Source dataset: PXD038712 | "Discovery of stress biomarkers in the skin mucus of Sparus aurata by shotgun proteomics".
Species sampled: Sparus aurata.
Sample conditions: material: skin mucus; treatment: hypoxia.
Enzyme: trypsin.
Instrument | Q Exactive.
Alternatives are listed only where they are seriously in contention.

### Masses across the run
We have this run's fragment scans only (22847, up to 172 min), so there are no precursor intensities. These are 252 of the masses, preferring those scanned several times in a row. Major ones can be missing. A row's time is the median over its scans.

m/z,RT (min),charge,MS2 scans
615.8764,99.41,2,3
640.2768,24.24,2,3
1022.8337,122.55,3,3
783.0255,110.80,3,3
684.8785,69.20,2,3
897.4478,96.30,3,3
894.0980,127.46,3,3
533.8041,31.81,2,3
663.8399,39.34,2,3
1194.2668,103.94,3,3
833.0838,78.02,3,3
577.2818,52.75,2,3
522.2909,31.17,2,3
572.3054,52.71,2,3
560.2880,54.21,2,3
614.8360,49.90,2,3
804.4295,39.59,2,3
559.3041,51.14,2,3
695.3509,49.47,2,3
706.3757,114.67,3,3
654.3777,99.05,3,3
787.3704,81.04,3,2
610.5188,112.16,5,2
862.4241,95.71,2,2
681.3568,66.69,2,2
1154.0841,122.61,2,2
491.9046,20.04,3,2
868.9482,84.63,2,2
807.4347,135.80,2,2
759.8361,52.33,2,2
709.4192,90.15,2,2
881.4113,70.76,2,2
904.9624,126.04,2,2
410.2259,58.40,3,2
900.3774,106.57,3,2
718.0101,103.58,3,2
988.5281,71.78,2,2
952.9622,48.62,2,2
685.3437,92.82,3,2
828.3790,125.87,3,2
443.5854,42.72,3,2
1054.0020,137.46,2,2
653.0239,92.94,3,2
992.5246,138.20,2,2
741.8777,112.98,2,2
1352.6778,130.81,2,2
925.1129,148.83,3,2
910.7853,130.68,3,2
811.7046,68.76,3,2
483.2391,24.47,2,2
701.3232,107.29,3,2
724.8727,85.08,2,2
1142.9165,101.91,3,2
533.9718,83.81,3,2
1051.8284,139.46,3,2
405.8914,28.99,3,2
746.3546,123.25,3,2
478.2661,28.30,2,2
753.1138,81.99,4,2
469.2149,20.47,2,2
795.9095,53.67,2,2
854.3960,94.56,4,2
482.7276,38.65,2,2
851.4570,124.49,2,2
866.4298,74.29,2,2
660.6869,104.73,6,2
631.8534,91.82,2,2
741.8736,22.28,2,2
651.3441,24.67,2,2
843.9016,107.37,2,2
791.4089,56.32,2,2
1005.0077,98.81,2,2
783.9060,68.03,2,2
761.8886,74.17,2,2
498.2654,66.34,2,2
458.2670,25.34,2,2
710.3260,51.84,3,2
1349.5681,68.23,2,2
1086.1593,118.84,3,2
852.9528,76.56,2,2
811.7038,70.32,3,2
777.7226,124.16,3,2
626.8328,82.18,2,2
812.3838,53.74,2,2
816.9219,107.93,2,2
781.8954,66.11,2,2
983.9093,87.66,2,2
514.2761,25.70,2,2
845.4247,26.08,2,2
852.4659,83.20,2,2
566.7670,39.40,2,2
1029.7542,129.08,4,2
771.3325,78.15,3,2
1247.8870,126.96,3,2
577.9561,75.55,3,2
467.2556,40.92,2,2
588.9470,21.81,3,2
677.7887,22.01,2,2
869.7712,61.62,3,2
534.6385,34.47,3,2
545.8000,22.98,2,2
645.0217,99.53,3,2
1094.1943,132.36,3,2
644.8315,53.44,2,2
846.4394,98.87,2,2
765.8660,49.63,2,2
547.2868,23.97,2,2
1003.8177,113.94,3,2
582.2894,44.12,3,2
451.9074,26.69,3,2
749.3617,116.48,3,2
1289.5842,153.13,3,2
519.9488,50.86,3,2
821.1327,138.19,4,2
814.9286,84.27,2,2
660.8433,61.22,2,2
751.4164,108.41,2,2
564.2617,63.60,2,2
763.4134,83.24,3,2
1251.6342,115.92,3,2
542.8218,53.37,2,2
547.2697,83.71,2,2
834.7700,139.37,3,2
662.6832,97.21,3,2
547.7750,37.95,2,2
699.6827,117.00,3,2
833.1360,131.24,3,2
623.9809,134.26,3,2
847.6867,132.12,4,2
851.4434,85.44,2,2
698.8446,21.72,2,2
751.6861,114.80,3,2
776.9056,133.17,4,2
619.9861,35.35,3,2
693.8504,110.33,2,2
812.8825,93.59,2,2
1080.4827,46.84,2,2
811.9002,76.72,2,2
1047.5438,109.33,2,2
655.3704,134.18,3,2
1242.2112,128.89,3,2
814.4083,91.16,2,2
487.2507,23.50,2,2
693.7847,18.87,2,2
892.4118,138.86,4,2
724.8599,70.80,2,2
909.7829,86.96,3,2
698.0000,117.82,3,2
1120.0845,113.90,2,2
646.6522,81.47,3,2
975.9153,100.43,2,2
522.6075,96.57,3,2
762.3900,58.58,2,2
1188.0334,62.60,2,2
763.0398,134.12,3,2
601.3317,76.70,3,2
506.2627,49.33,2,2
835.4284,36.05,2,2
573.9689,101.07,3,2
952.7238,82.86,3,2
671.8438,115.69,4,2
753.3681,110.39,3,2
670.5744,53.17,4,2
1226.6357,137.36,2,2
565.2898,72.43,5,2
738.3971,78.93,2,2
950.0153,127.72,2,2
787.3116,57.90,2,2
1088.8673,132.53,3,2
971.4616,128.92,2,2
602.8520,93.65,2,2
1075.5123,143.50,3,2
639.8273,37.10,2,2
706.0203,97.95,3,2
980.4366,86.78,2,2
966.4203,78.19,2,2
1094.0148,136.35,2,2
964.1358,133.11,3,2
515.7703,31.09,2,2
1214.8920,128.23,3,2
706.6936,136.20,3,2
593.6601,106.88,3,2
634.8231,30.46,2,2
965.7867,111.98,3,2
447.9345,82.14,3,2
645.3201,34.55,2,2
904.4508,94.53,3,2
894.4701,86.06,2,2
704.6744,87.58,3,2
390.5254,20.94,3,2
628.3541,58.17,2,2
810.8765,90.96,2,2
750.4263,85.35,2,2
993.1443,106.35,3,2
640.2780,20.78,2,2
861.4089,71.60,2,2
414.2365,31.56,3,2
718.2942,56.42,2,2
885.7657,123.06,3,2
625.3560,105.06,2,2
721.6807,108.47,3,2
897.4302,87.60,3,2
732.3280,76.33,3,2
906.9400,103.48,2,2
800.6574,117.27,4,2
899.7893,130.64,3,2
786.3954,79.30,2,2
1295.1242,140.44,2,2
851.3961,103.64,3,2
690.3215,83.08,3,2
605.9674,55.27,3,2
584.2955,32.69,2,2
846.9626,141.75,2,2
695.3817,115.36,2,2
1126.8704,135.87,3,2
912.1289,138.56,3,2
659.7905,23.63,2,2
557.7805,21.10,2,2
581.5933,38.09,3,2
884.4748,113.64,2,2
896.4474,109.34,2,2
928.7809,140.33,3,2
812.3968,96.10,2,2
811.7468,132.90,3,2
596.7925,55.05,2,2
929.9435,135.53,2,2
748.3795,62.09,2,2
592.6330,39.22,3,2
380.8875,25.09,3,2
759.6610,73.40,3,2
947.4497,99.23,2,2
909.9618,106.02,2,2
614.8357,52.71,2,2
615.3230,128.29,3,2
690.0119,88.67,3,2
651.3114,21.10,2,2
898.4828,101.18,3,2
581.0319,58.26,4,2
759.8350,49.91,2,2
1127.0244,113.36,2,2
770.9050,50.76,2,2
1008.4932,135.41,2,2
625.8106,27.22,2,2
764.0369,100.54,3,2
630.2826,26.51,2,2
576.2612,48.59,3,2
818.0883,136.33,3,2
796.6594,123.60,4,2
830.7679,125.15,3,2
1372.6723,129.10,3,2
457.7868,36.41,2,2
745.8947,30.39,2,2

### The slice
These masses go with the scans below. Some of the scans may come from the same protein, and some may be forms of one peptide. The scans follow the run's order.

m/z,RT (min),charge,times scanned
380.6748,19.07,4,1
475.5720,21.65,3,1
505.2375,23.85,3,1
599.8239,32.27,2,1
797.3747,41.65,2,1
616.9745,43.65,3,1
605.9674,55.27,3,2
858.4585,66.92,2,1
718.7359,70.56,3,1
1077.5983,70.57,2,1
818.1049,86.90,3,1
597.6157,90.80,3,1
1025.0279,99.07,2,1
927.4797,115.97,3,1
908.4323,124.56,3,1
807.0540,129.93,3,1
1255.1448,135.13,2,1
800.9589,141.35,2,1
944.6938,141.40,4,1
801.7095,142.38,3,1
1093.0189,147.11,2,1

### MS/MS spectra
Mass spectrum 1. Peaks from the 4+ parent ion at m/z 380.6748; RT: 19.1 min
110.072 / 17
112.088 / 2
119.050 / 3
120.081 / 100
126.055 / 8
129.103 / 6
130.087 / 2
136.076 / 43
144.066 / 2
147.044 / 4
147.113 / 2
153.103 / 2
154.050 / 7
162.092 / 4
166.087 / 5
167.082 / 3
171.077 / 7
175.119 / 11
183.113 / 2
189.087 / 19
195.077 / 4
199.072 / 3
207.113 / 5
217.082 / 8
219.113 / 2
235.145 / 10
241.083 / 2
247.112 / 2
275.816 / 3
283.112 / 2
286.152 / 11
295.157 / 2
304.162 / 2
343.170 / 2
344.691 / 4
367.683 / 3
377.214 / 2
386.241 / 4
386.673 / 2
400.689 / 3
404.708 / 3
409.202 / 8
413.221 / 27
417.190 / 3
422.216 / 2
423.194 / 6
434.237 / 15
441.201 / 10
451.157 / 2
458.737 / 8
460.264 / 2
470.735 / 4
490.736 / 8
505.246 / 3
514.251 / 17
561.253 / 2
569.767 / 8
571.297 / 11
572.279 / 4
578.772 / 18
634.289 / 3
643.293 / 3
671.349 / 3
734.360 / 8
Likeliest peptide: FSEESDHVERER (confident)
Protein: Hemopexin (hpxa, A0A671W147)
Peaks accounted for:
175.119 → y_1
304.162 → y_2
460.264 → y_3
295.157 → y_4++
344.691 → y_5++
413.221 → y_6++
275.816 → y_6+++
470.735 → y_7++
514.251 → y_8++
343.170 → y_8+++
578.772 → y_9++
643.293 → y_10++
286.152 → y_2-H2O
571.297 → y_4-H2O
572.279 → y_4-NH3
671.349 → y_5-NH3
404.708 → y_6-NH3++
505.246 → y_8-H2O++
569.767 → y_9-H2O++
634.289 → y_10-H2O++
207.113 → a_2
189.087 → int SE-CO
199.072 → int SE-H2O
217.082 → int SE
110.072 → imm. H
112.088 → imm. R-NH3
120.081 → imm. F

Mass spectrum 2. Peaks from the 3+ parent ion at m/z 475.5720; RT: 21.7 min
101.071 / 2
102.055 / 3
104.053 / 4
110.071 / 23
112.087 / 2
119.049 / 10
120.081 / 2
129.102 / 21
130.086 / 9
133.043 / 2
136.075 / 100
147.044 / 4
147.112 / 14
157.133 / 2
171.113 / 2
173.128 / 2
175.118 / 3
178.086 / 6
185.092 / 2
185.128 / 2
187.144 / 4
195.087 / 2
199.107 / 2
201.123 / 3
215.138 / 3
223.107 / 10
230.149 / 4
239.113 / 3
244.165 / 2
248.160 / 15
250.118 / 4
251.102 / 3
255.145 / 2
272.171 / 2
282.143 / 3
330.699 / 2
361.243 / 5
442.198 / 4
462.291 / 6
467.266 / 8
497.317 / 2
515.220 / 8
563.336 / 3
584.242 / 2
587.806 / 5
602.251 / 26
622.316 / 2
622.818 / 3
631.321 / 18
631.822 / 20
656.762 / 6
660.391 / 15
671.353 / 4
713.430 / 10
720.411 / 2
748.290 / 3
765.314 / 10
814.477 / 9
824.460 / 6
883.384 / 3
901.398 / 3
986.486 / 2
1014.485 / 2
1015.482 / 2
Likeliest peptide: YSGREGDPTTLTK (confident)
Protein: Protein S100 (LOC115578391, A0A671USG8)
Peaks accounted for:
147.112 → y_1
248.160 → y_2
361.243 → y_3
462.291 → y_4
563.336 → y_5
660.391 → y_6
330.699 → y_6++
587.806 → y_11++
631.321 → y_12++
251.102 → b_2
765.314 → b_7
129.102 → y_1-H2O
130.086 → y_1-NH3
230.149 → y_2-H2O
622.316 → y_12-H2O++
748.290 → b_7-NH3
223.107 → a_2
171.113 → int PT-CO
187.144 → int TL-CO
199.107 → int PT
215.138 → int TL
102.055 → imm. E
112.087 → imm. R-NH3
136.075 → imm. Y
622.818 → y_12-H2O++ 13C
631.822 → y_12++ 13C

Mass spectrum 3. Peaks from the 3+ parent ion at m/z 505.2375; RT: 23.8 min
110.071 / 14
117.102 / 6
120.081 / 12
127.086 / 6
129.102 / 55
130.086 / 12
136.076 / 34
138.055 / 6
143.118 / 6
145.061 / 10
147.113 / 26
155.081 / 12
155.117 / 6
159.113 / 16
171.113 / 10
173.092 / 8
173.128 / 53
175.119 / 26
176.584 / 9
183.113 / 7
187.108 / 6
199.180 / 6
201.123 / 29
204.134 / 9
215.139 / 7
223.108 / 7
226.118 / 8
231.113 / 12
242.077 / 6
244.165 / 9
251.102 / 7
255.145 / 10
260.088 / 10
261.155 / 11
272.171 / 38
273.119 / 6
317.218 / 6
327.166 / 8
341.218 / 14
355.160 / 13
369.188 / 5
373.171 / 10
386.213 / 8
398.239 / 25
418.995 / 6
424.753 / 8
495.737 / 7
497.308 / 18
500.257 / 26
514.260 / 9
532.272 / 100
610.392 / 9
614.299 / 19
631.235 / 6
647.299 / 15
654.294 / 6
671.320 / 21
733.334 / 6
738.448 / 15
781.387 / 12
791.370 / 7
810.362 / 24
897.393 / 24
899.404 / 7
Likeliest peptide: IGDSLENNGNNNPR (confident)
Protein: F-lectin (A0A190KRF1)
Peaks accounted for:
175.119 → y_1
272.171 → y_2
386.213 → y_3
500.257 → y_4
614.299 → y_5
671.320 → y_6
899.404 → y_8
171.113 → b_2
373.171 → b_4
255.145 → y_2-NH3
369.188 → y_3-NH3
654.294 → y_6-NH3
355.160 → b_4-H2O
143.118 → a_2
242.077 → int GDS-H2O
260.088 → int GDS

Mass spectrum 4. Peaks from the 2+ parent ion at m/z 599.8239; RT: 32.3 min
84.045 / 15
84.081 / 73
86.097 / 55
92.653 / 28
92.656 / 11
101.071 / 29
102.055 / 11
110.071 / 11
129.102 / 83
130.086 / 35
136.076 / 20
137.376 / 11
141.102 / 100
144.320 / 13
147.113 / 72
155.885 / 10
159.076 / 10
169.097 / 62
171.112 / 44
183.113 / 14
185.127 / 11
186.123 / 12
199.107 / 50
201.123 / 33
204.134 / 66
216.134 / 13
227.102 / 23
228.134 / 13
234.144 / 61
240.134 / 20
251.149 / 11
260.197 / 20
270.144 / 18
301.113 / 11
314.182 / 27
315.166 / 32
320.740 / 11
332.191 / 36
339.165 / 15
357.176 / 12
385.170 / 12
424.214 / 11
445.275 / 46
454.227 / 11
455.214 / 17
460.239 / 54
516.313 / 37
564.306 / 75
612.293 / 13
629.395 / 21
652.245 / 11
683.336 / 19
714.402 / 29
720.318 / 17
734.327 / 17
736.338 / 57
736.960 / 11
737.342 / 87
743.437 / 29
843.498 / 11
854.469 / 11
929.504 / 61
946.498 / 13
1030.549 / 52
Likeliest peptide: APTGENLALQGK (confident)
Protein: F-lectin (A0A190KRF1)
Peaks accounted for:
147.113 → y_1
204.134 → y_2
332.191 → y_3
445.275 → y_4
516.313 → y_5
629.395 → y_6
743.437 → y_7
929.504 → y_9
1030.549 → y_10
564.306 → y_11++
169.097 → b_2
270.144 → b_3
683.336 → b_7
129.102 → y_1-H2O
130.086 → y_1-NH3
186.123 → y_2-H2O
314.182 → y_3-H2O
315.166 → y_3-NH3
854.469 → y_8-H2O
737.342 → b_8-NH3
141.102 → a_2
159.076 → int TG
171.112 → int PT-CO
185.127 → int LA
199.107 → int PT
228.134 → int NL
301.113 → int GEN
339.165 → int ENL-H2O
357.176 → int ENL
385.170 → int PTGE
612.293 → int PTGENL
84.045 → imm. E-H2O
84.081 → imm. K-NH3
86.097 → imm. L/I
101.071 → imm. Q
102.055 → imm. E

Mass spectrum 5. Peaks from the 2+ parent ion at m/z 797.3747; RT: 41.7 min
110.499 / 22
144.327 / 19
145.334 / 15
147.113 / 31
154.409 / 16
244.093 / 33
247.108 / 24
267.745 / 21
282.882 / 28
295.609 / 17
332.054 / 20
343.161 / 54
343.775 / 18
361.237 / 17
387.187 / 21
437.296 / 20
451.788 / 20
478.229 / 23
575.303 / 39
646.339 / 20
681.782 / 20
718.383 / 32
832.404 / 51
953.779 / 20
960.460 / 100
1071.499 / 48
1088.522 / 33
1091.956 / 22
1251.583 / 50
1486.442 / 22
Likeliest peptide: VDQYQGADAAGLEEK (confident)
Protein: Thioredoxin-like 1 (TXNL1, A0A671V7N9)
Peaks accounted for:
147.113 → y_1
575.303 → y_5
646.339 → y_6
832.404 → y_8
960.460 → y_10
1088.522 → y_11
1251.583 → y_12
343.161 → b_3
387.187 → y_3-H2O
1071.499 → y_11-NH3
244.093 → int DQ

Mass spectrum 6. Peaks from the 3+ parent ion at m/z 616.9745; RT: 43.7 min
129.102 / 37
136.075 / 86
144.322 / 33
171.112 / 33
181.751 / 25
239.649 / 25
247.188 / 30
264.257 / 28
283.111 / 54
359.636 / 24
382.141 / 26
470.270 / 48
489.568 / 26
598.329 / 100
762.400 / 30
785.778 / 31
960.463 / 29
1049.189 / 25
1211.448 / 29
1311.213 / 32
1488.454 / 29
Likeliest peptide: VRVDQYQGADAAGLEEK (tentative)
Protein: Thioredoxin-like 1 (TXNL1, A0A671V7N9), if the peptide is right
Peaks accounted for:
960.463 → y_10
470.270 → b_4
598.329 → b_5
129.102 → y_1-H2O
136.075 → imm. Y

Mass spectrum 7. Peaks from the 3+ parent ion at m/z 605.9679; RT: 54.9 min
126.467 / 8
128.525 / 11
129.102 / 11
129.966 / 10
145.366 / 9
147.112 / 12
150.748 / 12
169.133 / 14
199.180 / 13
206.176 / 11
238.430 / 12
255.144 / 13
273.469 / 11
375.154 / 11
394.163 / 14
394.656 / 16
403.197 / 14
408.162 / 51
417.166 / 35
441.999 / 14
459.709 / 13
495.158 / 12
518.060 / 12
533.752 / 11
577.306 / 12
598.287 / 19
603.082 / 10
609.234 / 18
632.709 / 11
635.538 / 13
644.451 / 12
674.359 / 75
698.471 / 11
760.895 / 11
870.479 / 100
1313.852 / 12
Likeliest peptide: HDNQNHSLPVPSAFPR (fairly confident)
Protein: Neoverrucotoxin subunit beta-like (LOC115571480, A0A671Y352)
Peaks accounted for:
577.306 → y_5
674.359 → y_6
870.479 → y_8
609.234 → b_5
417.166 → b_7++
255.144 → y_2-NH3
408.162 → b_7-H2O++
403.197 → int PSAF

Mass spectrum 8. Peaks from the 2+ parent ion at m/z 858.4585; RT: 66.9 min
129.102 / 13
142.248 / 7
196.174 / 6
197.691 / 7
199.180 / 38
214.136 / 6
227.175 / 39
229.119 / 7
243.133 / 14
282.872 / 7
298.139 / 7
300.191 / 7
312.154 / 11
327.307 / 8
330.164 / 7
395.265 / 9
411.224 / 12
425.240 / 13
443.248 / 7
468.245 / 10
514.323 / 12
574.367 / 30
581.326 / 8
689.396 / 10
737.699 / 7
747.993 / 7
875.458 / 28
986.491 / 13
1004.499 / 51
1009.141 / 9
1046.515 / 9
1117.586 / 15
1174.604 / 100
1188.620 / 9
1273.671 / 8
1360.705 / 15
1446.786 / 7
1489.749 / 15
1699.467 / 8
Likeliest peptide: ILESVGIEADDTRLGK (confident)
Protein: Large ribosomal subunit protein P2 (LOC115579752, A0A671TSZ7)
Peaks accounted for:
574.367 → y_5
689.396 → y_6
875.458 → y_8
1004.499 → y_9
1117.586 → y_10
1174.604 → y_11
1273.671 → y_12
1360.705 → y_13
1489.749 → y_14
227.175 → b_2
443.248 → b_4
129.102 → y_1-H2O
300.191 → y_3-NH3
986.491 → y_9-H2O
425.240 → b_4-H2O
581.326 → b_6-H2O
199.180 → a_2
243.133 → int LE
312.154 → int LES-H2O
330.164 → int LES

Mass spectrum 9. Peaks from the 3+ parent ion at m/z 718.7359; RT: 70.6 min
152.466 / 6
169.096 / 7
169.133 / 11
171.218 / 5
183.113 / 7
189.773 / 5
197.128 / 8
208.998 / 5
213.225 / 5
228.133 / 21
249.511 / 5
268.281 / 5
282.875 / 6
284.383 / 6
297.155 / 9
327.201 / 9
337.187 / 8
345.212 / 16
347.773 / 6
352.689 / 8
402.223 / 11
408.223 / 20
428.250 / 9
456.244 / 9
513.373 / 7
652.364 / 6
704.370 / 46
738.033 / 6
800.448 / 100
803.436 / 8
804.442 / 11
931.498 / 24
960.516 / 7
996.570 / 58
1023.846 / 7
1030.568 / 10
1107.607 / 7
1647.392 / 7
Likeliest peptide: APAPAPAQVQVQPVPGSITPTK (fairly confident)
Protein: Testin (TES, A0A671V1X9)
Peaks accounted for:
345.212 → y_3
800.448 → y_8
996.570 → y_10
169.096 → b_2
337.187 → b_4
408.223 → b_5
704.370 → b_8
803.436 → b_9
931.498 → b_10
1030.568 → b_11
327.201 → y_3-H2O
428.250 → y_4-H2O
1107.607 → y_11-NH3
169.133 → int PV-CO
197.128 → int PV
228.133 → int QV
297.155 → int PAQ
456.244 → int PGSIT

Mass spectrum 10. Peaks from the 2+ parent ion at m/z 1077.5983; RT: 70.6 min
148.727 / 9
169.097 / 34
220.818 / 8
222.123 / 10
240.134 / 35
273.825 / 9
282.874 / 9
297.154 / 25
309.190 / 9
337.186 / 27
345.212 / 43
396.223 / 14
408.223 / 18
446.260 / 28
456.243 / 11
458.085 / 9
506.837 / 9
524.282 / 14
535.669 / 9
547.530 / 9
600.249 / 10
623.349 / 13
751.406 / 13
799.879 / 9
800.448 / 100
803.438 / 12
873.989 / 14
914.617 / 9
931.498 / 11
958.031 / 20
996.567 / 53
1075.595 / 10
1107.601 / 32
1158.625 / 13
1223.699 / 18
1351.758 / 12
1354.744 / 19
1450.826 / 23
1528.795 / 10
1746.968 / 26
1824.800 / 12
Same neutral mass as scan 9, at another charge and at about the same time. Recurring here: that scan's b_2, b_4, b_5, b_9, b_10, y_3, y_8 and y_10.
Likeliest peptide: APAPAPAQVQVQPVPGSITPTK (confident)
Protein: Testin (TES, A0A671V1X9)
Peaks accounted for:
345.212 → y_3
446.260 → y_4
800.448 → y_8
996.567 → y_10
1223.699 → y_12
1351.758 → y_13
1450.826 → y_14
1746.968 → y_17
873.989 → y_17++
958.031 → y_19++
169.097 → b_2
240.134 → b_3
337.186 → b_4
408.223 → b_5
803.438 → b_9
931.498 → b_10
1158.625 → b_12
1354.744 → b_14
1107.601 → y_11-NH3
222.123 → b_3-H2O
309.190 → a_4
297.154 → int PAQ
396.223 → int PAQV
456.243 → int PGSIT
524.282 → int PAQVQ
623.349 → int PAQVQV

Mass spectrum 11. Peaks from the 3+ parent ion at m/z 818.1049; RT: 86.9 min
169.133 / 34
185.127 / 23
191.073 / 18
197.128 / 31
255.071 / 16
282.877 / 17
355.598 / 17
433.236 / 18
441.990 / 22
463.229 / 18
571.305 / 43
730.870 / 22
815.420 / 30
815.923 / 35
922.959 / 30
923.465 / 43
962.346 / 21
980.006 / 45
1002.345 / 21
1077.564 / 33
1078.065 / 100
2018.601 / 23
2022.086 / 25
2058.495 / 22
Likeliest peptide: ALNPVITNPIYDNRAPNTAELR (tentative)
Protein: REL proto-oncogene, NF-kB subunit (REL, A0A671VLY6), if the peptide is right
Peaks accounted for:
571.305 → y_10++
815.420 → y_14++
922.959 → y_16++
1077.564 → y_19++
185.127 → b_2
815.923 → y_14++ 13C
923.465 → y_16++ 13C

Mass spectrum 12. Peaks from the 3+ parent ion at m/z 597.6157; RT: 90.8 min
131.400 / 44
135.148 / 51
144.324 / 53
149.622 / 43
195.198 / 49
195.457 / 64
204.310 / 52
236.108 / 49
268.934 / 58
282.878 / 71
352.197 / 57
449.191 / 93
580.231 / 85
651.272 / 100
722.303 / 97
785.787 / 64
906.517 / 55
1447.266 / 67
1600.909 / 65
Likeliest peptide: TIHLFENVDAAMC(+57.02)NR (fairly confident)
Protein: Hemopexin (hpxa, A0A671W147)
Peaks accounted for:
449.191 → y_3
580.231 → y_4
651.272 → y_5
722.303 → y_6
352.197 → b_3

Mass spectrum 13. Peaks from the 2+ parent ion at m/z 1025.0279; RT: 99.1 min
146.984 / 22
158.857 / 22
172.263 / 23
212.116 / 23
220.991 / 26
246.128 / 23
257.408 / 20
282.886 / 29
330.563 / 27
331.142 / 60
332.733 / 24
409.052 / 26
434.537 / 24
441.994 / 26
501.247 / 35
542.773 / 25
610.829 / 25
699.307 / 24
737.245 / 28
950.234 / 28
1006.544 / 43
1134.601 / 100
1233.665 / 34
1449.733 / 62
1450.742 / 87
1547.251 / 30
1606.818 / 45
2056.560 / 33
Likeliest peptide: VAC(+57.02)LGVSEVGAGSDVSSIITK (fairly confident)
Protein: Zgc:85777 (zgc:85777, A0A671TMC3)
Peaks accounted for:
1006.544 → y_10
1134.601 → y_12
1233.665 → y_13
1449.733 → y_15
331.142 → b_3
501.247 → b_5
1450.742 → y_15 13C

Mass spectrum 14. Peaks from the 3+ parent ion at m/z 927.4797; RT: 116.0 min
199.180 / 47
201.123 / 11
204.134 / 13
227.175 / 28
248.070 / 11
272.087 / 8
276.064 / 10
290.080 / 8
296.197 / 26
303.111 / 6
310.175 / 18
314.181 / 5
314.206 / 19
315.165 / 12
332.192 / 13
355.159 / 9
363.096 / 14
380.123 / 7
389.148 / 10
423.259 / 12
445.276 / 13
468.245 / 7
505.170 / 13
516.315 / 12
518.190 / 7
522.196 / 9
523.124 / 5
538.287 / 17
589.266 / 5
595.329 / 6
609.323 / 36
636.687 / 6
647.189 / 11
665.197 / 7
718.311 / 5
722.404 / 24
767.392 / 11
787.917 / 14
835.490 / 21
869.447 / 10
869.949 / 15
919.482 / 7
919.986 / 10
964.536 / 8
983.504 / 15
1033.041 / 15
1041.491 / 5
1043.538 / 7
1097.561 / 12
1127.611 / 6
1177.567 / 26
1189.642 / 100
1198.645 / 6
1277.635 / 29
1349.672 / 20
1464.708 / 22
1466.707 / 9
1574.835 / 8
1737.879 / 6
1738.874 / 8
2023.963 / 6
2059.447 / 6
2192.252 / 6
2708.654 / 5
Against scan 4, this peptide measures about 1581.78 Da heavier. Recurring here: that scan's y_2, y_3, y_4 and y_5.
Likeliest peptide: ILSLC(+57.02)EVEVYGYRAPTGENLALQGK (confident)
Protein: F-lectin (A0A190KRF1)
Peaks accounted for:
204.134 → y_2
332.192 → y_3
445.276 → y_4
516.315 → y_5
1127.611 → y_11
1198.645 → y_12
1574.835 → y_15
787.917 → y_15++
1737.879 → y_16
869.447 → y_16++
983.504 → y_18++
1033.041 → y_19++
1097.561 → y_20++
1177.567 → y_21++
1277.635 → y_23++
227.175 → b_2
314.206 → b_3
1043.538 → b_9
314.181 → y_3-H2O
315.165 → y_3-NH3
296.197 → b_3-H2O
199.180 → a_2
389.148 → int C(+57.02)EV
518.190 → int C(+57.02)EVE
869.949 → y_16++ 13C
1738.874 → y_16 13C
Likely co-fragmented peptide: AASC(+57.02)DC(+57.02)PQELIADLYK (2+, m/z 927.42): y_2 310.175, y_3 423.259, b_5 505.170, y_4 538.287, y_5 609.323, b_6 665.197, y_6 722.404, y_7 835.490, y_8 964.536, y_10 1189.642, y_11 1349.672, y_12 1464.708

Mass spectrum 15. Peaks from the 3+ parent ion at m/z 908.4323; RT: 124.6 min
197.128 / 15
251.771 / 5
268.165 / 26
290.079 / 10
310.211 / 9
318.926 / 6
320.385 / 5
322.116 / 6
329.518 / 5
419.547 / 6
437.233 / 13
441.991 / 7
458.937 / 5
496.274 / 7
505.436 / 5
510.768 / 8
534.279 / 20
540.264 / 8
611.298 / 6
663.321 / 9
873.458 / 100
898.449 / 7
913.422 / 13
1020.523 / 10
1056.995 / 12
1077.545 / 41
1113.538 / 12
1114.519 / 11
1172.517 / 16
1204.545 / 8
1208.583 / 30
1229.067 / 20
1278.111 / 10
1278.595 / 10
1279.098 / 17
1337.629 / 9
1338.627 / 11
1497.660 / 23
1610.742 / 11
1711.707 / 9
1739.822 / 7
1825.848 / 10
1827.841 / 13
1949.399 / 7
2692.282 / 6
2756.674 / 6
Likeliest peptide: HGADYAKDYFTDLITNDSINFFR (tentative)
Protein: Sulfatase 1 (SULF1, A0A671YB83), if the peptide is right
Peaks accounted for:
898.449 → y_7
1113.538 → y_9
1497.660 → b_13
1610.742 → b_14
1825.848 → b_16
913.422 → b_16++
1208.583 → y_10-H2O

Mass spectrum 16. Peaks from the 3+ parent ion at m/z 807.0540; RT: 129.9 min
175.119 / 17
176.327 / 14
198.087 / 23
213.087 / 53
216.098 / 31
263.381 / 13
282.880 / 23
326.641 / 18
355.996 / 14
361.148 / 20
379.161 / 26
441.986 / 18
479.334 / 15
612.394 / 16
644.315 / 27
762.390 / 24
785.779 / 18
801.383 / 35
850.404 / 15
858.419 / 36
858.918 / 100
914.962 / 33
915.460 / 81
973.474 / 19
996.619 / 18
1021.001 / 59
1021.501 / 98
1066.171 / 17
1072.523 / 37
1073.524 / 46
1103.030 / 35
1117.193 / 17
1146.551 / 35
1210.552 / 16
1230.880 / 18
Likeliest peptide: QSYPDLPQRFDYFSQVLC(+57.02)R (fairly confident)
Protein: Neoverrucotoxin subunit beta-like (LOC115571480, A0A671Y352)
Peaks accounted for:
175.119 → y_1
762.390 → y_6
1072.523 → y_8
858.419 → y_13++
914.962 → y_14++
1021.001 → y_16++
216.098 → b_2
379.161 → b_3
801.383 → b_7
198.087 → b_2-H2O
361.148 → b_3-H2O
644.315 → int PQRFD
1021.501 → y_16++ 13C
1073.524 → y_8 13C

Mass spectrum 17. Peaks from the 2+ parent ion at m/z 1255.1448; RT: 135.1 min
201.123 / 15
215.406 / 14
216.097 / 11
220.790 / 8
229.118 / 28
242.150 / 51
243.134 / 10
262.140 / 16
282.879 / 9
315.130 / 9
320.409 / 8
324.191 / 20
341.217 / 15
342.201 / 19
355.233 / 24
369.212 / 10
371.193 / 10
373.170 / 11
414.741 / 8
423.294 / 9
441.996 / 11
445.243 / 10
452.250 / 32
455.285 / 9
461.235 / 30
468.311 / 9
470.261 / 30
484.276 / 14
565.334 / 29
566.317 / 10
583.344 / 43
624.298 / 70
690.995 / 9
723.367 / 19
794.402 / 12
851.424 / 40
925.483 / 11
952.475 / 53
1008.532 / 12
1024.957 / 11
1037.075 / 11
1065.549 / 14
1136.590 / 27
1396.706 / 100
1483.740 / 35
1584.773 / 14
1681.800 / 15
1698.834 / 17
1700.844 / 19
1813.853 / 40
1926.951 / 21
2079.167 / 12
Likeliest peptide: EVLQLIDNTSPYALTGAVYAQDK (confident)
Protein: L-glutamate gamma-semialdehyde dehydrogenase (ALDH4A1, A0A671VPN3)
Peaks accounted for:
262.140 → y_2
461.235 → y_4
624.298 → y_5
723.367 → y_6
794.402 → y_7
851.424 → y_8
952.475 → y_9
1065.549 → y_10
1136.590 → y_11
1396.706 → y_13
1483.740 → y_14
1584.773 → y_15
1698.834 → y_16
1813.853 → y_17
1926.951 → y_18
229.118 → b_2
342.201 → b_3
470.261 → b_4
583.344 → b_5
373.170 → y_3-NH3
1681.800 → y_16-NH3
324.191 → b_3-H2O
452.250 → b_4-H2O
565.334 → b_5-H2O
566.317 → b_5-NH3
1008.532 → b_9-H2O
201.123 → a_2
216.097 → int NT
242.150 → int LQ
315.130 → int AQD
341.217 → int VLQ
355.233 → int LQL
445.243 → int PYAL

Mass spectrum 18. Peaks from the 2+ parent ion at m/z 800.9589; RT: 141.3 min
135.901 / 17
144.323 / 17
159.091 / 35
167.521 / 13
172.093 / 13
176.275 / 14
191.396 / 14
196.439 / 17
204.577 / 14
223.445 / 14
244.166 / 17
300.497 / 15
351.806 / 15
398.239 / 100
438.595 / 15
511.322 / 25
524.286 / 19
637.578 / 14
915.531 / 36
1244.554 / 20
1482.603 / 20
Likeliest peptide: LSWSLVYIQIPGPK (fairly confident)
Protein: Neoverrucotoxin subunit beta-like (LOC115571480, A0A671Y352)
Peaks accounted for:
244.166 → y_2
398.239 → y_4
511.322 → y_5
915.531 → y_8
159.091 → imm. W

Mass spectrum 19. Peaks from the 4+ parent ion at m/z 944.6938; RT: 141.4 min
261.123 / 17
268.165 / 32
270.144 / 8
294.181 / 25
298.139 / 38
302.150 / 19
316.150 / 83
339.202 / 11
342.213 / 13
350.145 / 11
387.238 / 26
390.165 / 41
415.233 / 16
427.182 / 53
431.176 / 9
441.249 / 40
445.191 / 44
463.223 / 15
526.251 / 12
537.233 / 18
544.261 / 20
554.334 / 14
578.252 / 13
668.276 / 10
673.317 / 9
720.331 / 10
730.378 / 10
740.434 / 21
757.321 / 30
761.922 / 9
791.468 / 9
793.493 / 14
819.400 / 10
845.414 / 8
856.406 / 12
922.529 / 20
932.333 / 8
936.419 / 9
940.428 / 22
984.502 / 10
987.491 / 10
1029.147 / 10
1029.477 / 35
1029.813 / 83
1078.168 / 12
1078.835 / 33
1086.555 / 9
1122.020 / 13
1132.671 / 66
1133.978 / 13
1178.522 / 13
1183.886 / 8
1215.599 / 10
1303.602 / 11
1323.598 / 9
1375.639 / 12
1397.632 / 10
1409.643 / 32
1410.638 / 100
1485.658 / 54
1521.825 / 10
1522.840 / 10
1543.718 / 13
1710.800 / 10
Likeliest peptide: DISEVFPGIPDHLDAAVEC(+57.02)PKPEC(+57.02)DEDSVIFFK (fairly confident)
Protein: Hemopexin (hpxa, A0A671W147)
Peaks accounted for:
294.181 → y_2
441.249 → y_3
554.334 → y_4
740.434 → y_6
984.502 → y_8
1485.658 → y_12
1710.800 → y_14
1178.522 → y_20++
1303.602 → y_22++
1409.643 → y_24++
1029.147 → y_27+++
1078.168 → y_28+++
316.150 → b_3
445.191 → b_4
544.261 → b_5
298.139 → b_3-H2O
427.182 → b_4-H2O
526.251 → b_5-H2O
673.317 → b_6-H2O
940.428 → parent-NH3++++
268.165 → int PGI
302.150 → int FPG
350.145 → int PDH
415.233 → int FPGI
431.176 → int EDSV
1029.477 → y_27+++ 13C
1029.813 → y_27+++ 13C2
Likely co-fragmented peptide: KNVPQLLEPIPYEFMA (2+, m/z 945.00): b_3 342.213, y_6 757.321, b_7 793.493, b_8 922.529, b_10 1132.671, b_13 1521.825

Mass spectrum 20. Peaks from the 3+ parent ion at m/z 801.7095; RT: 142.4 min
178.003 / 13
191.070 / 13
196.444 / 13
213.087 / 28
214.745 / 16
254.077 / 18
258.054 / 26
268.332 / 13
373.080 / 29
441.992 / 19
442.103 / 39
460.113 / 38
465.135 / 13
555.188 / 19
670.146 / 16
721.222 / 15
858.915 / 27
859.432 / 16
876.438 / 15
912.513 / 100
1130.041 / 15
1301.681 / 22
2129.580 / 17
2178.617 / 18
Likeliest peptide: C(+57.02)N(-17.03)DSLDDTVVQNFPQIQEGLK (tentative)
Protein: Neoverrucotoxin subunit beta-like (LOC115571480, A0A671Y352), if the peptide is right
Peaks accounted for:
912.513 → y_8
1301.681 → y_11
258.054 → b_2
373.080 → b_3
460.113 → b_4
442.103 → b_4-H2O
555.188 → b_5-H2O

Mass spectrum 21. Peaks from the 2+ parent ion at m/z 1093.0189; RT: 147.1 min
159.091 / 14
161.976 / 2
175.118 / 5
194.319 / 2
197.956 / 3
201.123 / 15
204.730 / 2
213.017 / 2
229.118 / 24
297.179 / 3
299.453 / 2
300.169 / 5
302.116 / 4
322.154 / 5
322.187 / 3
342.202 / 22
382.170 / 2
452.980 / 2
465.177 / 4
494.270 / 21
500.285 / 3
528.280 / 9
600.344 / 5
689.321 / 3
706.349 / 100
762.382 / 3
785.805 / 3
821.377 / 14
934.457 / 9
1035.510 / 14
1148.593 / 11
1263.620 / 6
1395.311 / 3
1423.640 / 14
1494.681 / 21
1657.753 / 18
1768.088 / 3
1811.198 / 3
Likeliest peptide: DLLWYAC(+57.02)DLTLDPDTAFR (confident)
Protein: Neoverrucotoxin subunit beta-like (LOC115571480, A0A671Y352)
Peaks accounted for:
175.118 → y_1
322.187 → y_2
494.270 → y_4
706.349 → y_6
821.377 → y_7
934.457 → y_8
1035.510 → y_9
1148.593 → y_10
1263.620 → y_11
1423.640 → y_12
1494.681 → y_13
1657.753 → y_14
229.118 → b_2
342.202 → b_3
528.280 → b_4
762.382 → b_6
689.321 → y_6-NH3
201.123 → a_2
500.285 → a_4
300.169 → int LW
159.091 → imm. W

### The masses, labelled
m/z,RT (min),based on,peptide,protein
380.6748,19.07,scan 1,FSEESDHVERER,hpxa
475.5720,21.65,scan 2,YSGREGDPTTLTK,Protein S100 (A0A671USG8)
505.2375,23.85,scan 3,IGDSLENNGNNNPR,F-lectin (A0A190KRF1)
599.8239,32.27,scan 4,APTGENLALQGK,F-lectin (A0A190KRF1)
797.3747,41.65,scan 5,VDQYQGADAAGLEEK,TXNL1
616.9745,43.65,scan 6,VRVDQYQGADAAGLEEK (uncertain),"TXNL1, if the peptide is right"
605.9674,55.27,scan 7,HDNQNHSLPVPSAFPR,Neoverrucotoxin subunit beta-like (A0A671Y352)
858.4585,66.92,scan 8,ILESVGIEADDTRLGK,Large ribosomal subunit protein P2 (A0A671TSZ7)
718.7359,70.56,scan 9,APAPAPAQVQVQPVPGSITPTK,TES
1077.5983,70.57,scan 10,APAPAPAQVQVQPVPGSITPTK,TES
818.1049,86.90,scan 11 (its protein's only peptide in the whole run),ALNPVITNPIYDNRAPNTAELR (uncertain),"REL, if the peptide is right (rests on one peptide)"
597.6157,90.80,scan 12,TIHLFENVDAAMC(+57.02)NR,hpxa
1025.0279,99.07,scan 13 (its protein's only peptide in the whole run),VAC(+57.02)LGVSEVGAGSDVSSIITK,Zgc:85777 (A0A671TMC3) (rests on one peptide)
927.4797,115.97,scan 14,ILSLC(+57.02)EVEVYGYRAPTGENLALQGK,F-lectin (A0A190KRF1)
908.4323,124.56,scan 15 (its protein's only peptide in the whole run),HGADYAKDYFTDLITNDSINFFR (uncertain),"SULF1, if the peptide is right (rests on one peptide)"
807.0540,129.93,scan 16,QSYPDLPQRFDYFSQVLC(+57.02)R,Neoverrucotoxin subunit beta-like (A0A671Y352)
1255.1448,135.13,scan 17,EVLQLIDNTSPYALTGAVYAQDK,ALDH4A1
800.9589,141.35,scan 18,LSWSLVYIQIPGPK,Neoverrucotoxin subunit beta-like (A0A671Y352)
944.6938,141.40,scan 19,DISEVFPGIPDHLDAAVEC(+57.02)PKPEC(+57.02)DEDSVIFFK,hpxa
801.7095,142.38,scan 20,C(+57.02)N(-17.03)DSLDDTVVQNFPQIQEGLK (only a guess),"Neoverrucotoxin subunit beta-like (A0A671Y352), if the peptide is right"
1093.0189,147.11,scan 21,DLLWYAC(+57.02)DLTLDPDTAFR,Neoverrucotoxin subunit beta-like (A0A671Y352)

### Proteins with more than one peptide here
- Scans 1, 12 and 19: 3 peptides of Hemopexin (hpxa, A0A671W147). These scans cover residues 121-153, 224-235 and 370-384 of its 425 residues.
- Scans 3, 4 and 14: 3 peptides of F-lectin (A0A190KRF1). These scans cover residues 154-178 and 250-263 of its 312 residues.
- Scans 7, 16, 18 and 21: 4 peptides of Neoverrucotoxin subunit beta-like (LOC115571480, A0A671Y352). These scans cover residues 518-535, 553-571, 615-628 and 634-649 of its 701 residues. Scan 20 may belong here too.